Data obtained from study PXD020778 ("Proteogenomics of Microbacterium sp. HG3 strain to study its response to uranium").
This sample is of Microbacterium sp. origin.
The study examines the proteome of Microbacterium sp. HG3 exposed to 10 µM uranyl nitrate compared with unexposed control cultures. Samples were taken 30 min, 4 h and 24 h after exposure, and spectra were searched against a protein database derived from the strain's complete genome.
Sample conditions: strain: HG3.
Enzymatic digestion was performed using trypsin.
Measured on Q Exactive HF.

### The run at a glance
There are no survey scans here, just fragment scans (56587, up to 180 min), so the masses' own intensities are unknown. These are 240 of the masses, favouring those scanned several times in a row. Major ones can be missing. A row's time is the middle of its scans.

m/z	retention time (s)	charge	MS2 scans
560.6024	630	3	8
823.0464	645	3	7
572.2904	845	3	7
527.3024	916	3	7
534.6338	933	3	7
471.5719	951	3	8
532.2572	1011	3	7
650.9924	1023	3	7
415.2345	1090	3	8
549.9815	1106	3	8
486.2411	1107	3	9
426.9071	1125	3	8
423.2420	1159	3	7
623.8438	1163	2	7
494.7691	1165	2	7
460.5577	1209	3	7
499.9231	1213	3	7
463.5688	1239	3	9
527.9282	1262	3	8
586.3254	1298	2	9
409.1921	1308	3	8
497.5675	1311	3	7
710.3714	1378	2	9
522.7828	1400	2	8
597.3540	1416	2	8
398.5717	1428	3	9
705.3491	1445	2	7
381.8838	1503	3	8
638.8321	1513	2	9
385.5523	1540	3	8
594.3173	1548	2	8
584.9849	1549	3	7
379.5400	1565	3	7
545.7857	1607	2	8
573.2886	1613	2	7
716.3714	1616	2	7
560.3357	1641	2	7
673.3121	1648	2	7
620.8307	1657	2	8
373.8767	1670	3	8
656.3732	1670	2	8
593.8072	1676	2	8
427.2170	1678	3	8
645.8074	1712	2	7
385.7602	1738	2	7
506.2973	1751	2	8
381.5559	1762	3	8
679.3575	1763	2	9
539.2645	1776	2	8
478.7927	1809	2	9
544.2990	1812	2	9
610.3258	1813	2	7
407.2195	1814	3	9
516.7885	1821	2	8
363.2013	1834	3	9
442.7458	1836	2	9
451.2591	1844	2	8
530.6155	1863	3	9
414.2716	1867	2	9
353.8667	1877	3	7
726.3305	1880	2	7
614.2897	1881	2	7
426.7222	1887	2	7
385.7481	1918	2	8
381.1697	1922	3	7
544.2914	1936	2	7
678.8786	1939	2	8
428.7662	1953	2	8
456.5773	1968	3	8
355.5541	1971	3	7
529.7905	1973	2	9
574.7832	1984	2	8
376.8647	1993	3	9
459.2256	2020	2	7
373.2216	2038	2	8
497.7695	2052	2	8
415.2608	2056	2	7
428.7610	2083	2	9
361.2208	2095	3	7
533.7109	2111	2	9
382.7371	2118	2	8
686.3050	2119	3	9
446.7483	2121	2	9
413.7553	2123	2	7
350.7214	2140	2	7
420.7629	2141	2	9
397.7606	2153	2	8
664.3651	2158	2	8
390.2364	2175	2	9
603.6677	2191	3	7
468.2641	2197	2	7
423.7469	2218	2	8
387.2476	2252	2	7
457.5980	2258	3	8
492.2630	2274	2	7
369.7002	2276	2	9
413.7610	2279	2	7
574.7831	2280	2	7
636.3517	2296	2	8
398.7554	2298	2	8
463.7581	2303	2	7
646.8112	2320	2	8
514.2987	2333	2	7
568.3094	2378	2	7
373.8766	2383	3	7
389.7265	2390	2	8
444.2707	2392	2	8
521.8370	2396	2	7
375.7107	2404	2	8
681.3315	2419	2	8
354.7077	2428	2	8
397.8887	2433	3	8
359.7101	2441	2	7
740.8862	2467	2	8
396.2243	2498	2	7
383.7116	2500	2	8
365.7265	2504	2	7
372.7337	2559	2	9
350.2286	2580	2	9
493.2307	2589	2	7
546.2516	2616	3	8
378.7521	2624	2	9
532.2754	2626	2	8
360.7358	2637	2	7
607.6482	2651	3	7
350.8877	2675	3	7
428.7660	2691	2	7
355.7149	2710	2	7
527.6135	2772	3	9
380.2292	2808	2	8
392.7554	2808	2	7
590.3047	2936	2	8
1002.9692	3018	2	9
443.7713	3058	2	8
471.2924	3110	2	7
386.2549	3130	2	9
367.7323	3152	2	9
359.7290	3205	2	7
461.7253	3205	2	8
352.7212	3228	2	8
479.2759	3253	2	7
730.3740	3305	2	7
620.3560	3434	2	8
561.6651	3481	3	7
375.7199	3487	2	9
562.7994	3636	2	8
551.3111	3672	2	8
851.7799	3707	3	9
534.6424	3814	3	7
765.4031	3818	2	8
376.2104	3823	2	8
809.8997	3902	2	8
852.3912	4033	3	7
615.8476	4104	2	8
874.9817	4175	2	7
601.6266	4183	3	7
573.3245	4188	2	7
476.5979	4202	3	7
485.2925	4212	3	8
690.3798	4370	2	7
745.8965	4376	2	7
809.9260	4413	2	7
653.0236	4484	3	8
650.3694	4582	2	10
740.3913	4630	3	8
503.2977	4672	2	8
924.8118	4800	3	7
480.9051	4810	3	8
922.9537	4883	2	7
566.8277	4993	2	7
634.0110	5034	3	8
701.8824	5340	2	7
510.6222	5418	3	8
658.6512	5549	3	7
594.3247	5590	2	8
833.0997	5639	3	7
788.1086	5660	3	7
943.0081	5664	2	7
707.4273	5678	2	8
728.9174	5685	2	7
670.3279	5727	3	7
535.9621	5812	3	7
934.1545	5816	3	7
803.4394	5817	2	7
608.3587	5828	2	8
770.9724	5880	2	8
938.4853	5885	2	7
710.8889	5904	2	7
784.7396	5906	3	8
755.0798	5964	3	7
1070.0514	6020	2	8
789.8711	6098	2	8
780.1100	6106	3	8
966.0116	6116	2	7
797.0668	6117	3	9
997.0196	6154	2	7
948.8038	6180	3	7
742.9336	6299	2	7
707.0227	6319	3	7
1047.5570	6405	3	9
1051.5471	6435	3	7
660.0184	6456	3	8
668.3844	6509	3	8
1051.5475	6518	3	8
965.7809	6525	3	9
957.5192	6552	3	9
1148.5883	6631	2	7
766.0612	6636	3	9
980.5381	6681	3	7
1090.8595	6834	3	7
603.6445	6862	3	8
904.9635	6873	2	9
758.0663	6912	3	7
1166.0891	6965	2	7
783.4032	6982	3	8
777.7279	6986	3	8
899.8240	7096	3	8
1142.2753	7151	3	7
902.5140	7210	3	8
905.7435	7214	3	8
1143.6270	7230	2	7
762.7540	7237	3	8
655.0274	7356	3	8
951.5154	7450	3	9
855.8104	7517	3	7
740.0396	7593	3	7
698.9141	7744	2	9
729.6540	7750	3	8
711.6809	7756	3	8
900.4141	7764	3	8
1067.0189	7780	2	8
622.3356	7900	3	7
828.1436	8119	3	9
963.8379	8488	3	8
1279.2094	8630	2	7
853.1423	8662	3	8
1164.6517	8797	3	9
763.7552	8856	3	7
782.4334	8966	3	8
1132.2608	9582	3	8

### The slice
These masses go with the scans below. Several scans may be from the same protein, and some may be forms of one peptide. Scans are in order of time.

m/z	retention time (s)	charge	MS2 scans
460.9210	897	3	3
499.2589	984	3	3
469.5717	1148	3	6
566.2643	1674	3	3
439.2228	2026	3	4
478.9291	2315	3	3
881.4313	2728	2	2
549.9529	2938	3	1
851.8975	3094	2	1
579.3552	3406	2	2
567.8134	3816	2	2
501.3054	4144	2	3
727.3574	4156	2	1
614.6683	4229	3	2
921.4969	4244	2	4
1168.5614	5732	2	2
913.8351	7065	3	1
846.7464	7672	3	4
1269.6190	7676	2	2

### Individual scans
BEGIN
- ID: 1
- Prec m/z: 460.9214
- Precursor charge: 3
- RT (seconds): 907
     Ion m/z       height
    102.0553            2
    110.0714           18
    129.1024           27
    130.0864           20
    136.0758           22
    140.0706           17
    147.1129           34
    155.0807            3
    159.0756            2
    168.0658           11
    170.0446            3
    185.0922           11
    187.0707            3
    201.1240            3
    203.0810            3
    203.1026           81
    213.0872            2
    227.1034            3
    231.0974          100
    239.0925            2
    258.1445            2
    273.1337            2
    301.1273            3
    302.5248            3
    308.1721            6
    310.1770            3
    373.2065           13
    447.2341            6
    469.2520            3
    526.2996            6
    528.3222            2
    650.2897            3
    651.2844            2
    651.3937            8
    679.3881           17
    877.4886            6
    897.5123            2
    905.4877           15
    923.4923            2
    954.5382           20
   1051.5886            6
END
Annotated peaks: y1+ 147.1129, y3+ 373.2065, y8+ 897.5123, y9+ 954.5382, y10+ 1051.5886, y10++ 526.2996, b2+ 231.0974, y1-H2O+ 129.1024, y1-NH3+ 130.0864, y2-H2O+ 258.1445, y9-NH3++ 469.2520, b2-H2O+ 213.0872, a2+ 203.1026, int(PG) 155.0807, int(GT) 159.0756, int(PE) 227.1034, imm E 102.0553
Top candidate: TEVPGGTRPLPEK - 0.99

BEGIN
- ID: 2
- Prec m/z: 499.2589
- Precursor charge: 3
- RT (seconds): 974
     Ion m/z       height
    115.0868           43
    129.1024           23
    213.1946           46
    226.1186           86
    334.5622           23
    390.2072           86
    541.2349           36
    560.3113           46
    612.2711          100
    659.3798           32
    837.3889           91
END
Annotated peaks: y4+ 390.2072, y6+ 560.3113, y7+ 659.3798, b5+ 541.2349, b6+ 612.2711, b8+ 837.3889, int(PQ) 226.1186
Top candidate: RGPDDAPQVAVGSAR - 0.90
Source protein: Class A beta-lactamase-related serine hydrolase (NMQ05_16410, A0ACD4B516, Microbacterium maritypicum)

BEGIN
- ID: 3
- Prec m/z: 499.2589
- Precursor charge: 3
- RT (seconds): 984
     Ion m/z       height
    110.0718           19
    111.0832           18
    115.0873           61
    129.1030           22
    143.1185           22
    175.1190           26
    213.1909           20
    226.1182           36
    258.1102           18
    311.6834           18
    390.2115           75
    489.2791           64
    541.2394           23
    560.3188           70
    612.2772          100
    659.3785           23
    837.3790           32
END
The same precursor as scan 2 and at about the same time. The peaks in common include that scan's b5+, b6+, b8+, y4+, y6+ and y7+.
Annotated peaks: y1+ 175.1190, y4+ 390.2115, y5+ 489.2791, y6+ 560.3188, y7+ 659.3785, b5+ 541.2394, b6+ 612.2772, b8+ 837.3790, int(PQ) 226.1182
Top candidate: RGPDDAPQVAVGSAR - 0.99
Source protein: Class A beta-lactamase-related serine hydrolase (NMQ05_16410, A0ACD4B516, Microbacterium maritypicum)

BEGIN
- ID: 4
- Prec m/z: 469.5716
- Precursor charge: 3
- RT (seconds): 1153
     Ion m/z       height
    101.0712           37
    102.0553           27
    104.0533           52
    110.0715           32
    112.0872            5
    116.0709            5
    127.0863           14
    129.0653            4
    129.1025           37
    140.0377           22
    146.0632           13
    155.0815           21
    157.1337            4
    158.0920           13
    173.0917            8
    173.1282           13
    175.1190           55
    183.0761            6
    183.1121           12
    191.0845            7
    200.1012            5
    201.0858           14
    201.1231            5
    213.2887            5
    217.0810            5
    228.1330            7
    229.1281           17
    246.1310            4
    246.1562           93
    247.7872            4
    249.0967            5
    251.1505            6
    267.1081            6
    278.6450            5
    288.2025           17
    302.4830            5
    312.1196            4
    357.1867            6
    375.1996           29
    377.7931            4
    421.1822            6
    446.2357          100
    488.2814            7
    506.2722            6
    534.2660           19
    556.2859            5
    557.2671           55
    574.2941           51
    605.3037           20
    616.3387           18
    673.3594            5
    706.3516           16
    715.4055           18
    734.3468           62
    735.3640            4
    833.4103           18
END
Annotated peaks: y1+ 175.1190, y2+ 246.1562, y3+ 375.1996, y4+ 446.2357, y5+ 574.2941, y6+ 673.3594, b2+ 155.0815, b4+ 421.1822, b5+ 534.2660, b6+ 605.3037, b7+ 734.3468, b8+ 833.4103, y1-NH3+ 158.0920, y2-NH3+ 229.1281, y3-H2O+ 357.1867, y5-H2O+ 556.2859, y5-NH3+ 557.2671, y5-H2O++ 278.6450, a2+ 127.0863, a5+ 506.2722, a7+ 706.3516, int(AE-CO) 173.0917, int(AE-H2O) 183.0761, int(QA) 200.1012, int(AE) 201.0858, int(VQ) 228.1330, int(EH-H2O) 249.0967, int(HL) 251.1505, int(EH) 267.1081, imm Q 101.0712, imm E 102.0553, imm H 110.0715, imm R-NH3 112.0872
Top candidate: GPEHLAEVQAEAR - 0.99
Source protein: Phosphoglucomutase, alpha-D-glucose phosphate-specific (pgm, A0A4Y4BDR8, Microbacterium maritypicum)

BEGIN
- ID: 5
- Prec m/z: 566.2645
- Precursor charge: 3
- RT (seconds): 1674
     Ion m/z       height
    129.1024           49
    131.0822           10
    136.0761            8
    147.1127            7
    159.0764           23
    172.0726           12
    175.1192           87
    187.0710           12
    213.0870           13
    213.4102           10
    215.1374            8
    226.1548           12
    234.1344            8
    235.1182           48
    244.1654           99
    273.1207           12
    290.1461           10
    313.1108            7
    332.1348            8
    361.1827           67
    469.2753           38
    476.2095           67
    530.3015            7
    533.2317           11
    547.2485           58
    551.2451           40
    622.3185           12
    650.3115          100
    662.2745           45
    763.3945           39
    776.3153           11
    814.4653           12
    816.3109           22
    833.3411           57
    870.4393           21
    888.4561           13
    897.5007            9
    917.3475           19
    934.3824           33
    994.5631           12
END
Annotated peaks: y1+ 175.1192, y2+ 290.1461, y3+ 361.1827, y4+ 476.2095, y5+ 547.2485, y6+ 662.2745, y7+ 776.3153, y8+ 833.3411, y9+ 934.3824, b5+ 551.2451, b6+ 650.3115, b7+ 763.3945, y2-NH3+ 273.1207, y8-NH3+ 816.3109, y9-NH3+ 917.3475, b5-H2O+ 533.2317, a6+ 622.3185, int(TG-CO) 131.0822, int(TG) 159.0764, int(GN) 172.0726, int(DA) 187.0710, int(LT) 215.1374, imm Y 136.0761
Top candidate: KGSYDVLTGNDADADR - 0.99
Source protein: Phosphoglucomutase, alpha-D-glucose phosphate-specific (pgm, A0A4Y4BDR8, Microbacterium maritypicum)

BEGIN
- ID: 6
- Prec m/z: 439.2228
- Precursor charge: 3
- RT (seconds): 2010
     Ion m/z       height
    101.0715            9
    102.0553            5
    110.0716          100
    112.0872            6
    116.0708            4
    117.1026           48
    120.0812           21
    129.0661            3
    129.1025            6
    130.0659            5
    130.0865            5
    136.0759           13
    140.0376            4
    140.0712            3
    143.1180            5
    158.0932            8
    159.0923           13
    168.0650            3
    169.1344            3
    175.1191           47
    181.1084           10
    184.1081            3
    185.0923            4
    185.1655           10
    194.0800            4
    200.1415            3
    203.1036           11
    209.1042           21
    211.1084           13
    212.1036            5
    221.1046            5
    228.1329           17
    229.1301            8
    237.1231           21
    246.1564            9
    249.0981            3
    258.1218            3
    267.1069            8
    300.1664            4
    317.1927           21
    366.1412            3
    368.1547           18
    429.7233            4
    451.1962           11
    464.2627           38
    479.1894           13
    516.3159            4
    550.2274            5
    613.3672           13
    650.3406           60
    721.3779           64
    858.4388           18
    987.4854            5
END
Annotated peaks: y1+ 175.1191, y2+ 246.1564, y3+ 317.1927, y4+ 464.2627, y5+ 650.3406, y6+ 721.3779, y7+ 858.4388, y7++ 429.7233, y8+ 987.4854, b2+ 228.1329, y1-NH3+ 158.0932, y2-NH3+ 229.1301, y3-NH3+ 300.1664, b2-NH3+ 211.1084, a2+ 200.1415, int(HA-CO) 181.1084, int(HA) 209.1042, int(EH-H2O) 249.0981, int(AW) 258.1218, int(EH) 267.1069, int(TEH) 368.1547, imm Q 101.0715, imm E 102.0553, imm H 110.0716, imm R-NH3 112.0872, imm F 120.0812, imm W 159.0923
Top candidate: VQTEHAWFAAR - 0.99
Source protein: Phosphoglucomutase, alpha-D-glucose phosphate-specific (pgm, A0A4Y4BDR8, Microbacterium maritypicum)

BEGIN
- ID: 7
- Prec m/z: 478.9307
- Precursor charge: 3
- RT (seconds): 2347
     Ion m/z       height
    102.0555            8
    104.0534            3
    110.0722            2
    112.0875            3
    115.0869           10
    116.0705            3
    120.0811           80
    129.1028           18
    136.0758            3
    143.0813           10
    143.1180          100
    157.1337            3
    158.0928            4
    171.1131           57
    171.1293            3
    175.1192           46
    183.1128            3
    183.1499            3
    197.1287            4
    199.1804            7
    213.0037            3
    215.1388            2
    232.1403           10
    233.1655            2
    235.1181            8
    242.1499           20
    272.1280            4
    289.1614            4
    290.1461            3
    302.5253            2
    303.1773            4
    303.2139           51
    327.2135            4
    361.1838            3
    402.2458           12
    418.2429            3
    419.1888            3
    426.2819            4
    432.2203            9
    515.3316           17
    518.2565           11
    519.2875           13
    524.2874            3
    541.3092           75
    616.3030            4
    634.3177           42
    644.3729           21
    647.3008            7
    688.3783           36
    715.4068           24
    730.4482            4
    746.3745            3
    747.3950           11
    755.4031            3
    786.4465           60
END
Annotated peaks: y1+ 175.1192, y2+ 303.2139, y3+ 418.2429, y4+ 519.2875, y5+ 634.3177, y6+ 747.3950, b3+ 327.2135, b4+ 426.2819, b5+ 541.3092, b6+ 688.3783, y1-NH3+ 158.0928, y5-H2O+ 616.3030, b5-NH3+ 524.2874, int(LG-CO) 143.1180, int(LG) 171.1131, imm R-NH3 112.0875, imm F 120.0811
Top candidate: RLGVDFIDTDKR - 0.99

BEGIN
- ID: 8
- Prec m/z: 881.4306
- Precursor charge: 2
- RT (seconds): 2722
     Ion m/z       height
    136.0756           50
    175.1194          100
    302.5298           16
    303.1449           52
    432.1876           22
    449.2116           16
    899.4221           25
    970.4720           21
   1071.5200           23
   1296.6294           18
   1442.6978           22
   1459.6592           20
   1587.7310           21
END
Annotated peaks: y1+ 175.1194, y8+ 899.4221, y9+ 970.4720, y10+ 1071.5200, y13+ 1442.6978, b3+ 449.2116, b12+ 1296.6294, b13+ 1459.6592, b14+ 1587.7310, b2-NH3+ 303.1449, b3-NH3+ 432.1876, imm Y 136.0756
Top candidate: YRELETAFGASAYQR - 0.99
Source protein: Phosphoglucomutase, alpha-D-glucose phosphate-specific (pgm, A0A4Y4BDR8, Microbacterium maritypicum)

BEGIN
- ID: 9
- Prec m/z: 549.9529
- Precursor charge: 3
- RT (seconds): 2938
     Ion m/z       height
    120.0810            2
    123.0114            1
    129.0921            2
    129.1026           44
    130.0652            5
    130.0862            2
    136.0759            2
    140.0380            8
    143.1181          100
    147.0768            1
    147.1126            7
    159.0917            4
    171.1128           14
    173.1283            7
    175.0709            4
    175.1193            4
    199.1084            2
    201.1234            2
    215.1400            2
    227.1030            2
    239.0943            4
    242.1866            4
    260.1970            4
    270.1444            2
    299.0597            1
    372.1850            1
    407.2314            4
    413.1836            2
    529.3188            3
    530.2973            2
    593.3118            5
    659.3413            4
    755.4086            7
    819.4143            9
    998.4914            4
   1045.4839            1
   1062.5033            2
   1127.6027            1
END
Annotated peaks: y1+ 147.1126, y2+ 260.1970, y3+ 407.2314, y4+ 593.3118, y6+ 819.4143, y8+ 1062.5033, b2+ 171.1128, y1-H2O+ 129.1026, y1-NH3+ 130.0862, y2-H2O+ 242.1866, y6-CH4SO+ 755.4086, y8-CH4SO+ 998.4914, a2+ 143.1181, int(SS-CO) 147.0768, int(IS-CO) 173.1283, int(SS) 175.0709, int(EP-CO) 199.1084, int(IS) 201.1234, int(EP) 227.1030, int(KNE) 372.1850, int(PEW) 413.1836, imm W 159.0917
Top candidate: GISSLKNEPEWM[Oxidation]LK - 0.99

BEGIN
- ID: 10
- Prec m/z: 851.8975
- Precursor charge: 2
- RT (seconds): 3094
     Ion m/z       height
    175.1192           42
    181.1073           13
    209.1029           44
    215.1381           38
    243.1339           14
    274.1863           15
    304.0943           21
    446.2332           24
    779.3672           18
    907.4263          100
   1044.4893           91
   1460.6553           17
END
Annotated peaks: y1+ 175.1192, y4+ 446.2332, y7+ 779.3672, y9+ 907.4263, y10+ 1044.4893, y14+ 1460.6553, b2+ 243.1339, a2+ 215.1381, int(MGD) 304.0943
Top candidate: EIMGDIHGAAFDAAER - 0.90

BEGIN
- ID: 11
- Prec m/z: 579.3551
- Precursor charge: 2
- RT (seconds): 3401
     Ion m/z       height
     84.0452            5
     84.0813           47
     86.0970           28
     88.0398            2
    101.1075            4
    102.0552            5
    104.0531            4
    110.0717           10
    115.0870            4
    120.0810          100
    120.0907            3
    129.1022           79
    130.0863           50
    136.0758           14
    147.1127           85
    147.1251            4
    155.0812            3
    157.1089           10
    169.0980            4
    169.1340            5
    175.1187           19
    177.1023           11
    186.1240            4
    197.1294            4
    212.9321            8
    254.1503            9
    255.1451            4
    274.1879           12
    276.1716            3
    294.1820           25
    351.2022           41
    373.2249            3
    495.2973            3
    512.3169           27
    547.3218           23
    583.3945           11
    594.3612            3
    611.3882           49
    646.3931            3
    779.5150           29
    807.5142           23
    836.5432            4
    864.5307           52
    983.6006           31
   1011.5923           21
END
Annotated peaks: y1+ 147.1127, y2+ 294.1820, y3+ 351.2022, y5+ 547.3218, y6+ 646.3931, b4+ 512.3169, b5+ 611.3882, b7+ 807.5142, b8+ 864.5307, b9+ 1011.5923, y1-H2O+ 129.1022, y1-NH3+ 130.0863, y2-H2O+ 276.1716, y9-H2O+ 983.6006, b4-NH3+ 495.2973, b5-NH3+ 594.3612, a5+ 583.3945, a7+ 779.5150, int(VP-CO) 169.1340, int(VP) 197.1294, int(PVG) 254.1503, imm E-H2O 84.0452, imm K-NH3 84.0813, imm L/I 86.0970, imm K 101.1075, imm E 102.0552, imm F 120.0810
Top candidate: RLLEVPVGFK - 0.99
Source protein: Phosphoglucomutase, alpha-D-glucose phosphate-specific (pgm, A0A4Y4BDR8, Microbacterium maritypicum)

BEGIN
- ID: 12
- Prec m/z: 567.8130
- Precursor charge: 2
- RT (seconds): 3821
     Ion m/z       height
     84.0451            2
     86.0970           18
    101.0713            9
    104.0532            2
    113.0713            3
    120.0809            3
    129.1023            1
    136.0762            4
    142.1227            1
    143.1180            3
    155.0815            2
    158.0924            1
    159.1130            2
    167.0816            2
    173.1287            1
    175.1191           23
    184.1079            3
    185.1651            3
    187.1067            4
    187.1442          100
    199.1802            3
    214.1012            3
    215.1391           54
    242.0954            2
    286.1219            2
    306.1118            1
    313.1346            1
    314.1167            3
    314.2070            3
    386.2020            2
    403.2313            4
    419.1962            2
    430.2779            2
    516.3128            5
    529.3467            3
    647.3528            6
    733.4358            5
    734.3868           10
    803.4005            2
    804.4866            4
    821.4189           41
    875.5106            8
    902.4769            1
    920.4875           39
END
Annotated peaks: y1+ 175.1191, y3+ 403.2313, y4+ 516.3128, y5+ 647.3528, y6+ 734.3868, y7+ 821.4189, y8+ 920.4875, b2+ 215.1391, b3+ 314.2070, y1-NH3+ 158.0924, y3-NH3+ 386.2020, y7-H2O+ 803.4005, y8-H2O+ 902.4769, a2+ 187.1442, int(VS-CO) 159.1130, int(VS) 187.1067, int(SSM) 306.1118, int(SSMI) 419.1962, imm L/I 86.0970, imm M 104.0532
Top candidate: TLVSSMIIDR - 0.99
Source protein: Phosphoglucomutase, alpha-D-glucose phosphate-specific (pgm, A0A4Y4BDR8, Microbacterium maritypicum)

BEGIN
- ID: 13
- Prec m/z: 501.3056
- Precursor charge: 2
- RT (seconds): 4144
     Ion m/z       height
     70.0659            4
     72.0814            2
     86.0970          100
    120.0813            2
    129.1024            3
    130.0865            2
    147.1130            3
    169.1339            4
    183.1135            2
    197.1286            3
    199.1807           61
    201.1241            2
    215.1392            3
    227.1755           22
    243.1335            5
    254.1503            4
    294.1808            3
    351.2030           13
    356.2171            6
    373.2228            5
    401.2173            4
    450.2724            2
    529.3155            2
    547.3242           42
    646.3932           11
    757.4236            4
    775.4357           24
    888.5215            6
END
Compared with scan 11, this peptide measures about 156.10 Da lighter. Recurring here: that scan's y1+, y2+, y3+, y5+ and y6+. Moved by the same mass: that scan's b4+ to 356.2171 (b3+ here).
Annotated peaks: y1+ 147.1130, y2+ 294.1808, y3+ 351.2030, y4+ 450.2724, y5+ 547.3242, y6+ 646.3932, y7+ 775.4357, y8+ 888.5215, b2+ 227.1755, b3+ 356.2171, y1-H2O+ 129.1024, y1-NH3+ 130.0865, y7-H2O+ 757.4236, a2+ 199.1807, int(VP-CO) 169.1339, int(VP) 197.1286, int(LE-CO) 215.1392, int(LE) 243.1335, int(PVG) 254.1503, int(PVGF) 401.2173, imm P 70.0659, imm V 72.0814, imm L/I 86.0970, imm F 120.0813
Top candidate: LLEVPVGFK - 0.99
Source protein: Phosphoglucomutase, alpha-D-glucose phosphate-specific (pgm, A0A4Y4BDR8, Microbacterium maritypicum)

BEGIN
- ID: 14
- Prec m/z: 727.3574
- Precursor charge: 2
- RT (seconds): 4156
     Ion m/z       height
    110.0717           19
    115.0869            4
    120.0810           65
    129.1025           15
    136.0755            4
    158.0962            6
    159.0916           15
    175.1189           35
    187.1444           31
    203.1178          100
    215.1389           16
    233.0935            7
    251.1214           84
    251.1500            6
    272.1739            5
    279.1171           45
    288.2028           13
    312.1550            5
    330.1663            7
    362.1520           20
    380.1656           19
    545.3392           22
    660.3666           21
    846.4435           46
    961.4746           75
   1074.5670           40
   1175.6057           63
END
Annotated peaks: y1+ 175.1189, y2+ 288.2028, y4+ 545.3392, y5+ 660.3666, y6+ 846.4435, y7+ 961.4746, y8+ 1074.5670, y9+ 1175.6057, b2+ 279.1171, b3+ 380.1656, b3-H2O+ 362.1520, a2+ 251.1214, int(TL-CO) 187.1444, int(TL) 215.1389, int(MT) 233.0935, int(TLD-H2O) 312.1550, int(TLD) 330.1663, imm F 120.0810, imm W 159.0916
Top candidate: FMTLDWDEKIR - 0.90
Source protein: Phosphoglucomutase, alpha-D-glucose phosphate-specific (pgm, A0A4Y4BDR8, Microbacterium maritypicum)

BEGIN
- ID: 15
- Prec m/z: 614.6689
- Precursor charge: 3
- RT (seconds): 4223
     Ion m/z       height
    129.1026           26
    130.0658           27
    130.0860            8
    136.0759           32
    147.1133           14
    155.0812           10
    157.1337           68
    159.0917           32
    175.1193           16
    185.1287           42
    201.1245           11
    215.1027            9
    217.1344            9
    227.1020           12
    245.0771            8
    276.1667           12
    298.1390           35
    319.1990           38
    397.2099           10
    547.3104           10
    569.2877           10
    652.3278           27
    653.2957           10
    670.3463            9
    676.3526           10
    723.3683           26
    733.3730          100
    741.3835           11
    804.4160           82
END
Annotated peaks: y1+ 147.1133, y3+ 319.1990, y5+ 547.3104, y6+ 676.3526, y7+ 733.3730, y8+ 804.4160, b2+ 185.1287, y1-H2O+ 129.1026, y1-NH3+ 130.0860, y2-NH3+ 201.1245, a2+ 157.1337, int(PE) 227.1020, int(ED) 245.0771, int(APE) 298.1390, int(PEAV) 397.2099
Top candidate: LAPEAVTATALAGEDITAK - 0.90
Source protein: Phosphoglucomutase, alpha-D-glucose phosphate-specific (pgm, A0A4Y4BDR8, Microbacterium maritypicum)

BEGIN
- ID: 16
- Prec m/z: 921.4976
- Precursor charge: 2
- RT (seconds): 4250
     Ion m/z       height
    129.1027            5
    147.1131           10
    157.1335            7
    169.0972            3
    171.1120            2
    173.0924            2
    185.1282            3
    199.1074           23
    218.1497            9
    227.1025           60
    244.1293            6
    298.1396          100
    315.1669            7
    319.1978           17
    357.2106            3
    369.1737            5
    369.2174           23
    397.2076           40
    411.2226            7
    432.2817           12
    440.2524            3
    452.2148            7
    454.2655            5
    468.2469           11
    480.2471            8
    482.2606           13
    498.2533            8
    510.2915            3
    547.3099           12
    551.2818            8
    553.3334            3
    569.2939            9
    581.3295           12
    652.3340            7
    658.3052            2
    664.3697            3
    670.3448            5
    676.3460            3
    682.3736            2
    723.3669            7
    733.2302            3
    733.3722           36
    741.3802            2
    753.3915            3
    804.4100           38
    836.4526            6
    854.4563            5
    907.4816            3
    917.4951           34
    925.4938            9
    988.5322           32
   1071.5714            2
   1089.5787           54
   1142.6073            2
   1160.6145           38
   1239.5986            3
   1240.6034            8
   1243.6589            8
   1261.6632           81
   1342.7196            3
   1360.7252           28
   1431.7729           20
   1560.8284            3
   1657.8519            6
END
Same neutral mass as scan 15, at another charge and at about the same time. Recurring here: scan 15's b2+, y1+, y3+, y5+, y6+, y7+ and y8+.
Annotated peaks: y1+ 147.1131, y2+ 218.1497, y3+ 319.1978, y4+ 432.2817, y5+ 547.3099, y6+ 676.3460, y7+ 733.3722, y8+ 804.4100, y9+ 917.4951, y10+ 988.5322, y11+ 1089.5787, y12+ 1160.6145, y13+ 1261.6632, y14+ 1360.7252, y15+ 1431.7729, y16+ 1560.8284, y17+ 1657.8519, b2+ 185.1282, b4+ 411.2226, b5+ 482.2606, b6+ 581.3295, b7+ 682.3736, b9+ 854.4563, b10+ 925.4938, y1-H2O+ 129.1027, y11-H2O+ 1071.5714, y12-H2O+ 1142.6073, y13-H2O+ 1243.6589, y14-H2O+ 1342.7196, b7-H2O+ 664.3697, b9-H2O+ 836.4526, b10-H2O+ 907.4816, a2+ 157.1335, a5+ 454.2655, a6+ 553.3334, int(AP) 169.0972, int(AV) 171.1120, int(TA) 173.0924, int(PE-CO) 199.1074, int(PE) 227.1025, int(ATA) 244.1293, int(APE) 298.1396, int(ATAL) 357.2106, int(APEA) 369.1737, int(PEAV) 397.2076, int(PEAVT) 498.2533, int(PEAVTA) 569.2939
Top candidate: LAPEAVTATALAGEDITAK - 0.99
Source protein: Phosphoglucomutase, alpha-D-glucose phosphate-specific (pgm, A0A4Y4BDR8, Microbacterium maritypicum)

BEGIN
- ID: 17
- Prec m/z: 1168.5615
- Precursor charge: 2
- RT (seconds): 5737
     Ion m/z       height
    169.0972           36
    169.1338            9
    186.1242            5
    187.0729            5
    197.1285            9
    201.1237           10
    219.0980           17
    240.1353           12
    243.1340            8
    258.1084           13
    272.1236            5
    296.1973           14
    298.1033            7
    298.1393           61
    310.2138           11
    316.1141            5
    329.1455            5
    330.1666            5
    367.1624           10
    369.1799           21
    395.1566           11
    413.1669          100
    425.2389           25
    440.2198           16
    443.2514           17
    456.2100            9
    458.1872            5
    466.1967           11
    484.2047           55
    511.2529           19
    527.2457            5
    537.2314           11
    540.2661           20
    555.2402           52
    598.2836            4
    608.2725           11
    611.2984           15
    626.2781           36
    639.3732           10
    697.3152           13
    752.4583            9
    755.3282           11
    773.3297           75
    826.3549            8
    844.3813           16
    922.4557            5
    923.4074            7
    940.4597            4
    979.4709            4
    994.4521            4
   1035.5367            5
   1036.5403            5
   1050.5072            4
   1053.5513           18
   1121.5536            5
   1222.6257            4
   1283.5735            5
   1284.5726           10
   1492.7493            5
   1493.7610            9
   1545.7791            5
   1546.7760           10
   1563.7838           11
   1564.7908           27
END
Annotated peaks: y2+ 219.0980, y8+ 773.3297, y9+ 844.3813, y14+ 1283.5735, b2+ 201.1237, b4+ 443.2514, b6+ 639.3732, b7+ 752.4583, b10+ 1053.5513, b15+ 1492.7493, b16+ 1563.7838, y3-H2O+ 272.1236, y5-H2O+ 458.1872, y8-H2O+ 755.3282, y9-H2O+ 826.3549, b3-H2O+ 296.1973, b4-H2O+ 425.2389, b10-H2O+ 1035.5367, b16-H2O+ 1545.7791, int(APA) 240.1353, int(DAA) 258.1084, int(AED-H2O) 298.1033, int(PAE) 298.1393, int(PVL) 310.2138, int(AED) 316.1141, int(DAAA) 329.1455, int(SLE) 330.1666, int(PAAE) 369.1799, int(PAED) 413.1669, int(PAEDA) 484.2047, int(PAAEAA) 511.2529, int(PVLDD) 540.2661, int(PAEDAA) 555.2402, b10-H2O+ isotope 1036.5403
Top candidate: LSLEPVLDDAPAAEAAPAEDAAAE - 0.90

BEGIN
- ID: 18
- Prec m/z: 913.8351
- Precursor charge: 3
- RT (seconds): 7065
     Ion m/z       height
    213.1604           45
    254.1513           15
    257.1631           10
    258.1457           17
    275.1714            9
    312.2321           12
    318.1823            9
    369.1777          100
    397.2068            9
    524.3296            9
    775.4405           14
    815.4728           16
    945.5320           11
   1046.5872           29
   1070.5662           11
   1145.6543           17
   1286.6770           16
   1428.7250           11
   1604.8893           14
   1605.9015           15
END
Annotated peaks: y4+ 524.3296, y6+ 775.4405, y8+ 945.5320, y9+ 1046.5872, y10+ 1145.6543, y15+ 1604.8893, b3-H2O+ 254.1513, int(PGVD) 369.1777, int(PLDA) 397.2068, y15+ isotope 1605.9015
Top candidate: SALPGVDPLDAVGFAALVTAVHNHVLR - 0.60

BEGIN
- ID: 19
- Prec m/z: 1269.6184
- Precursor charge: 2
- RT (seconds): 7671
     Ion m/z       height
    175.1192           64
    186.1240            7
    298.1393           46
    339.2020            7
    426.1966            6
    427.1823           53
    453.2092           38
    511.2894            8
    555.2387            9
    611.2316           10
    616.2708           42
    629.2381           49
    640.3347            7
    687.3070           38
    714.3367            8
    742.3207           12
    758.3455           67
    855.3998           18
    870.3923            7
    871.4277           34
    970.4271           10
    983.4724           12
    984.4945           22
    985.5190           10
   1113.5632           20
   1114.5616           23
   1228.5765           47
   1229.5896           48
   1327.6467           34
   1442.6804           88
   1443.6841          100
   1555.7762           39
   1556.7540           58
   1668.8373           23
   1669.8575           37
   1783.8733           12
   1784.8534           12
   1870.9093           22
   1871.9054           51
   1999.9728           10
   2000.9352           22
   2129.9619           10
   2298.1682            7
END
Annotated peaks: y1+ 175.1192, y3+ 453.2092, y4+ 616.2708, y5+ 687.3070, y6+ 758.3455, y7+ 871.4277, y9+ 1113.5632, y10+ 1228.5765, y11+ 1327.6467, y12+ 1442.6804, y13+ 1555.7762, y14+ 1668.8373, y15+ 1783.8733, y16+ 1870.9093, y17+ 1999.9728, b4+ 339.2020, b9+ 870.3923, b10+ 983.4724, int(PAE) 298.1393, int(PAEE) 427.1823, int(PAEESD) 629.2381, y9+ isotope 1114.5616, y10+ isotope 1229.5896, y12+ isotope 1443.6841
Top candidate: AGLPAEESDLIDVDELIAAYYDR - 0.95
Source protein: Phosphoglucomutase, alpha-D-glucose phosphate-specific (pgm, A0A4Y4BDR8, Microbacterium maritypicum)

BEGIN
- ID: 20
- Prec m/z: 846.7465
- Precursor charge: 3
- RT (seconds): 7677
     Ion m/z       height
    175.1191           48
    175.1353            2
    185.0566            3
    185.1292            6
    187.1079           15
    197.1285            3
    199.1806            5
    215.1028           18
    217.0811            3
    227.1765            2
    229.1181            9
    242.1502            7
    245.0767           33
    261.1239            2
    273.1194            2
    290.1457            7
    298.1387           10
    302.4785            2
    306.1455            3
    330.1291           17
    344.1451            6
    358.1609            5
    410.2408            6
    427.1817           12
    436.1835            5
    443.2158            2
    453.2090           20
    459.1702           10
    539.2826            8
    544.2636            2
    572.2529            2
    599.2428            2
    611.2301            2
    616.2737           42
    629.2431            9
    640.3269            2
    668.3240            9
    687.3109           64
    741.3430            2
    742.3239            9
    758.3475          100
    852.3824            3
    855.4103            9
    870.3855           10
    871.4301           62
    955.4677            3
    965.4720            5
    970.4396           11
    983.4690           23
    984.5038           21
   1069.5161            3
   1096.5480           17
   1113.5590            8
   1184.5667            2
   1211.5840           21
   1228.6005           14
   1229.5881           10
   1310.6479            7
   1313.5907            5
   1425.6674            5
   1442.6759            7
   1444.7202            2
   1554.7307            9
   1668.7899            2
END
The same neutral mass as scan 19, in a different charge state and at about the same time. Shared peaks include scan 19's y1+, y3+, y4+, y5+, y6+, y7+, y9+ and y12+.
Annotated peaks: y1+ 175.1191, y2+ 290.1457, y3+ 453.2090, y4+ 616.2737, y5+ 687.3109, y6+ 758.3475, y7+ 871.4301, y9+ 1113.5590, y12+ 1442.6759, b3+ 242.1502, b5+ 410.2408, b6+ 539.2826, b7+ 668.3240, b9+ 870.3855, b10+ 983.4690, b11+ 1096.5480, b12+ 1211.5840, b13+ 1310.6479, b14+ 1425.6674, b15+ 1554.7307, y2-NH3+ 273.1194, y3-NH3+ 436.1835, y4-NH3+ 599.2428, b9-H2O+ 852.3824, a7+ 640.3269, a10+ 955.4677, int(IA) 185.1292, int(DV-CO) 187.1079, int(LI-CO) 199.1806, int(DV) 215.1028, int(ES) 217.0811, int(LI) 227.1765, int(DL) 229.1181, int(DE) 245.0767, int(PAE) 298.1387, int(AAY) 306.1455, int(AEE) 330.1291, int(VDE) 344.1451, int(DEL) 358.1609, int(PAEE) 427.1817, int(IDVD) 443.2158, int(DVDE) 459.1702, int(PAEESD) 629.2431
Top candidate: AGLPAEESDLIDVDELIAAYYDR - 0.95
Source protein: Phosphoglucomutase, alpha-D-glucose phosphate-specific (pgm, A0A4Y4BDR8, Microbacterium maritypicum)

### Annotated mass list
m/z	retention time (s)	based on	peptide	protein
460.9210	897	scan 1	TEVPGGTRPLPEK	-
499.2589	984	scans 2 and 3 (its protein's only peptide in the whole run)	RGPDDAPQVAVGSAR	Class A beta-lactamase-related serine hydrolase (A0ACD4B516) (rests on one peptide)
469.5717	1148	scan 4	GPEHLAEVQAEAR	pgm
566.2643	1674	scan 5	KGSYDVLTGNDADADR	pgm
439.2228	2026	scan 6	VQTEHAWFAAR	pgm
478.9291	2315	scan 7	RLGVDFIDTDKR	-
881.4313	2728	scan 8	YRELETAFGASAYQR	pgm
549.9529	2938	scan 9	GISSLKNEPEWM[Oxidation]LK	-
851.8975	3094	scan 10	EIMGDIHGAAFDAAER	-
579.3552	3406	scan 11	RLLEVPVGFK	pgm
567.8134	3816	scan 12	TLVSSMIIDR	pgm
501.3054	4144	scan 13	LLEVPVGFK	pgm
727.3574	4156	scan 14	FMTLDWDEKIR	pgm
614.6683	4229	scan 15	LAPEAVTATALAGEDITAK	pgm
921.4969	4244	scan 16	LAPEAVTATALAGEDITAK	pgm
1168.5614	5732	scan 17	LSLEPVLDDAPAAEAAPAEDAAAE	-
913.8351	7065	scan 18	SALPGVDPLDAVGFAALVTAVHNHVLR (uncertain)	-
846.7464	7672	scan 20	AGLPAEESDLIDVDELIAAYYDR	pgm
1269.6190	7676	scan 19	AGLPAEESDLIDVDELIAAYYDR	pgm

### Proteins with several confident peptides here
- Scans 4, 5, 6, 8, 11, 12, 13, 14, 15, 16, 19 and 20: 10 peptides of Phosphoglucomutase, alpha-D-glucose phosphate-specific (pgm, A0A4Y4BDR8, Microbacterium maritypicum). These scans cover residues 5-27, 269-279, 295-310, 350-359, 367-376, 435-449, 465-483, 499-509 and 526-538 of its 547 residues.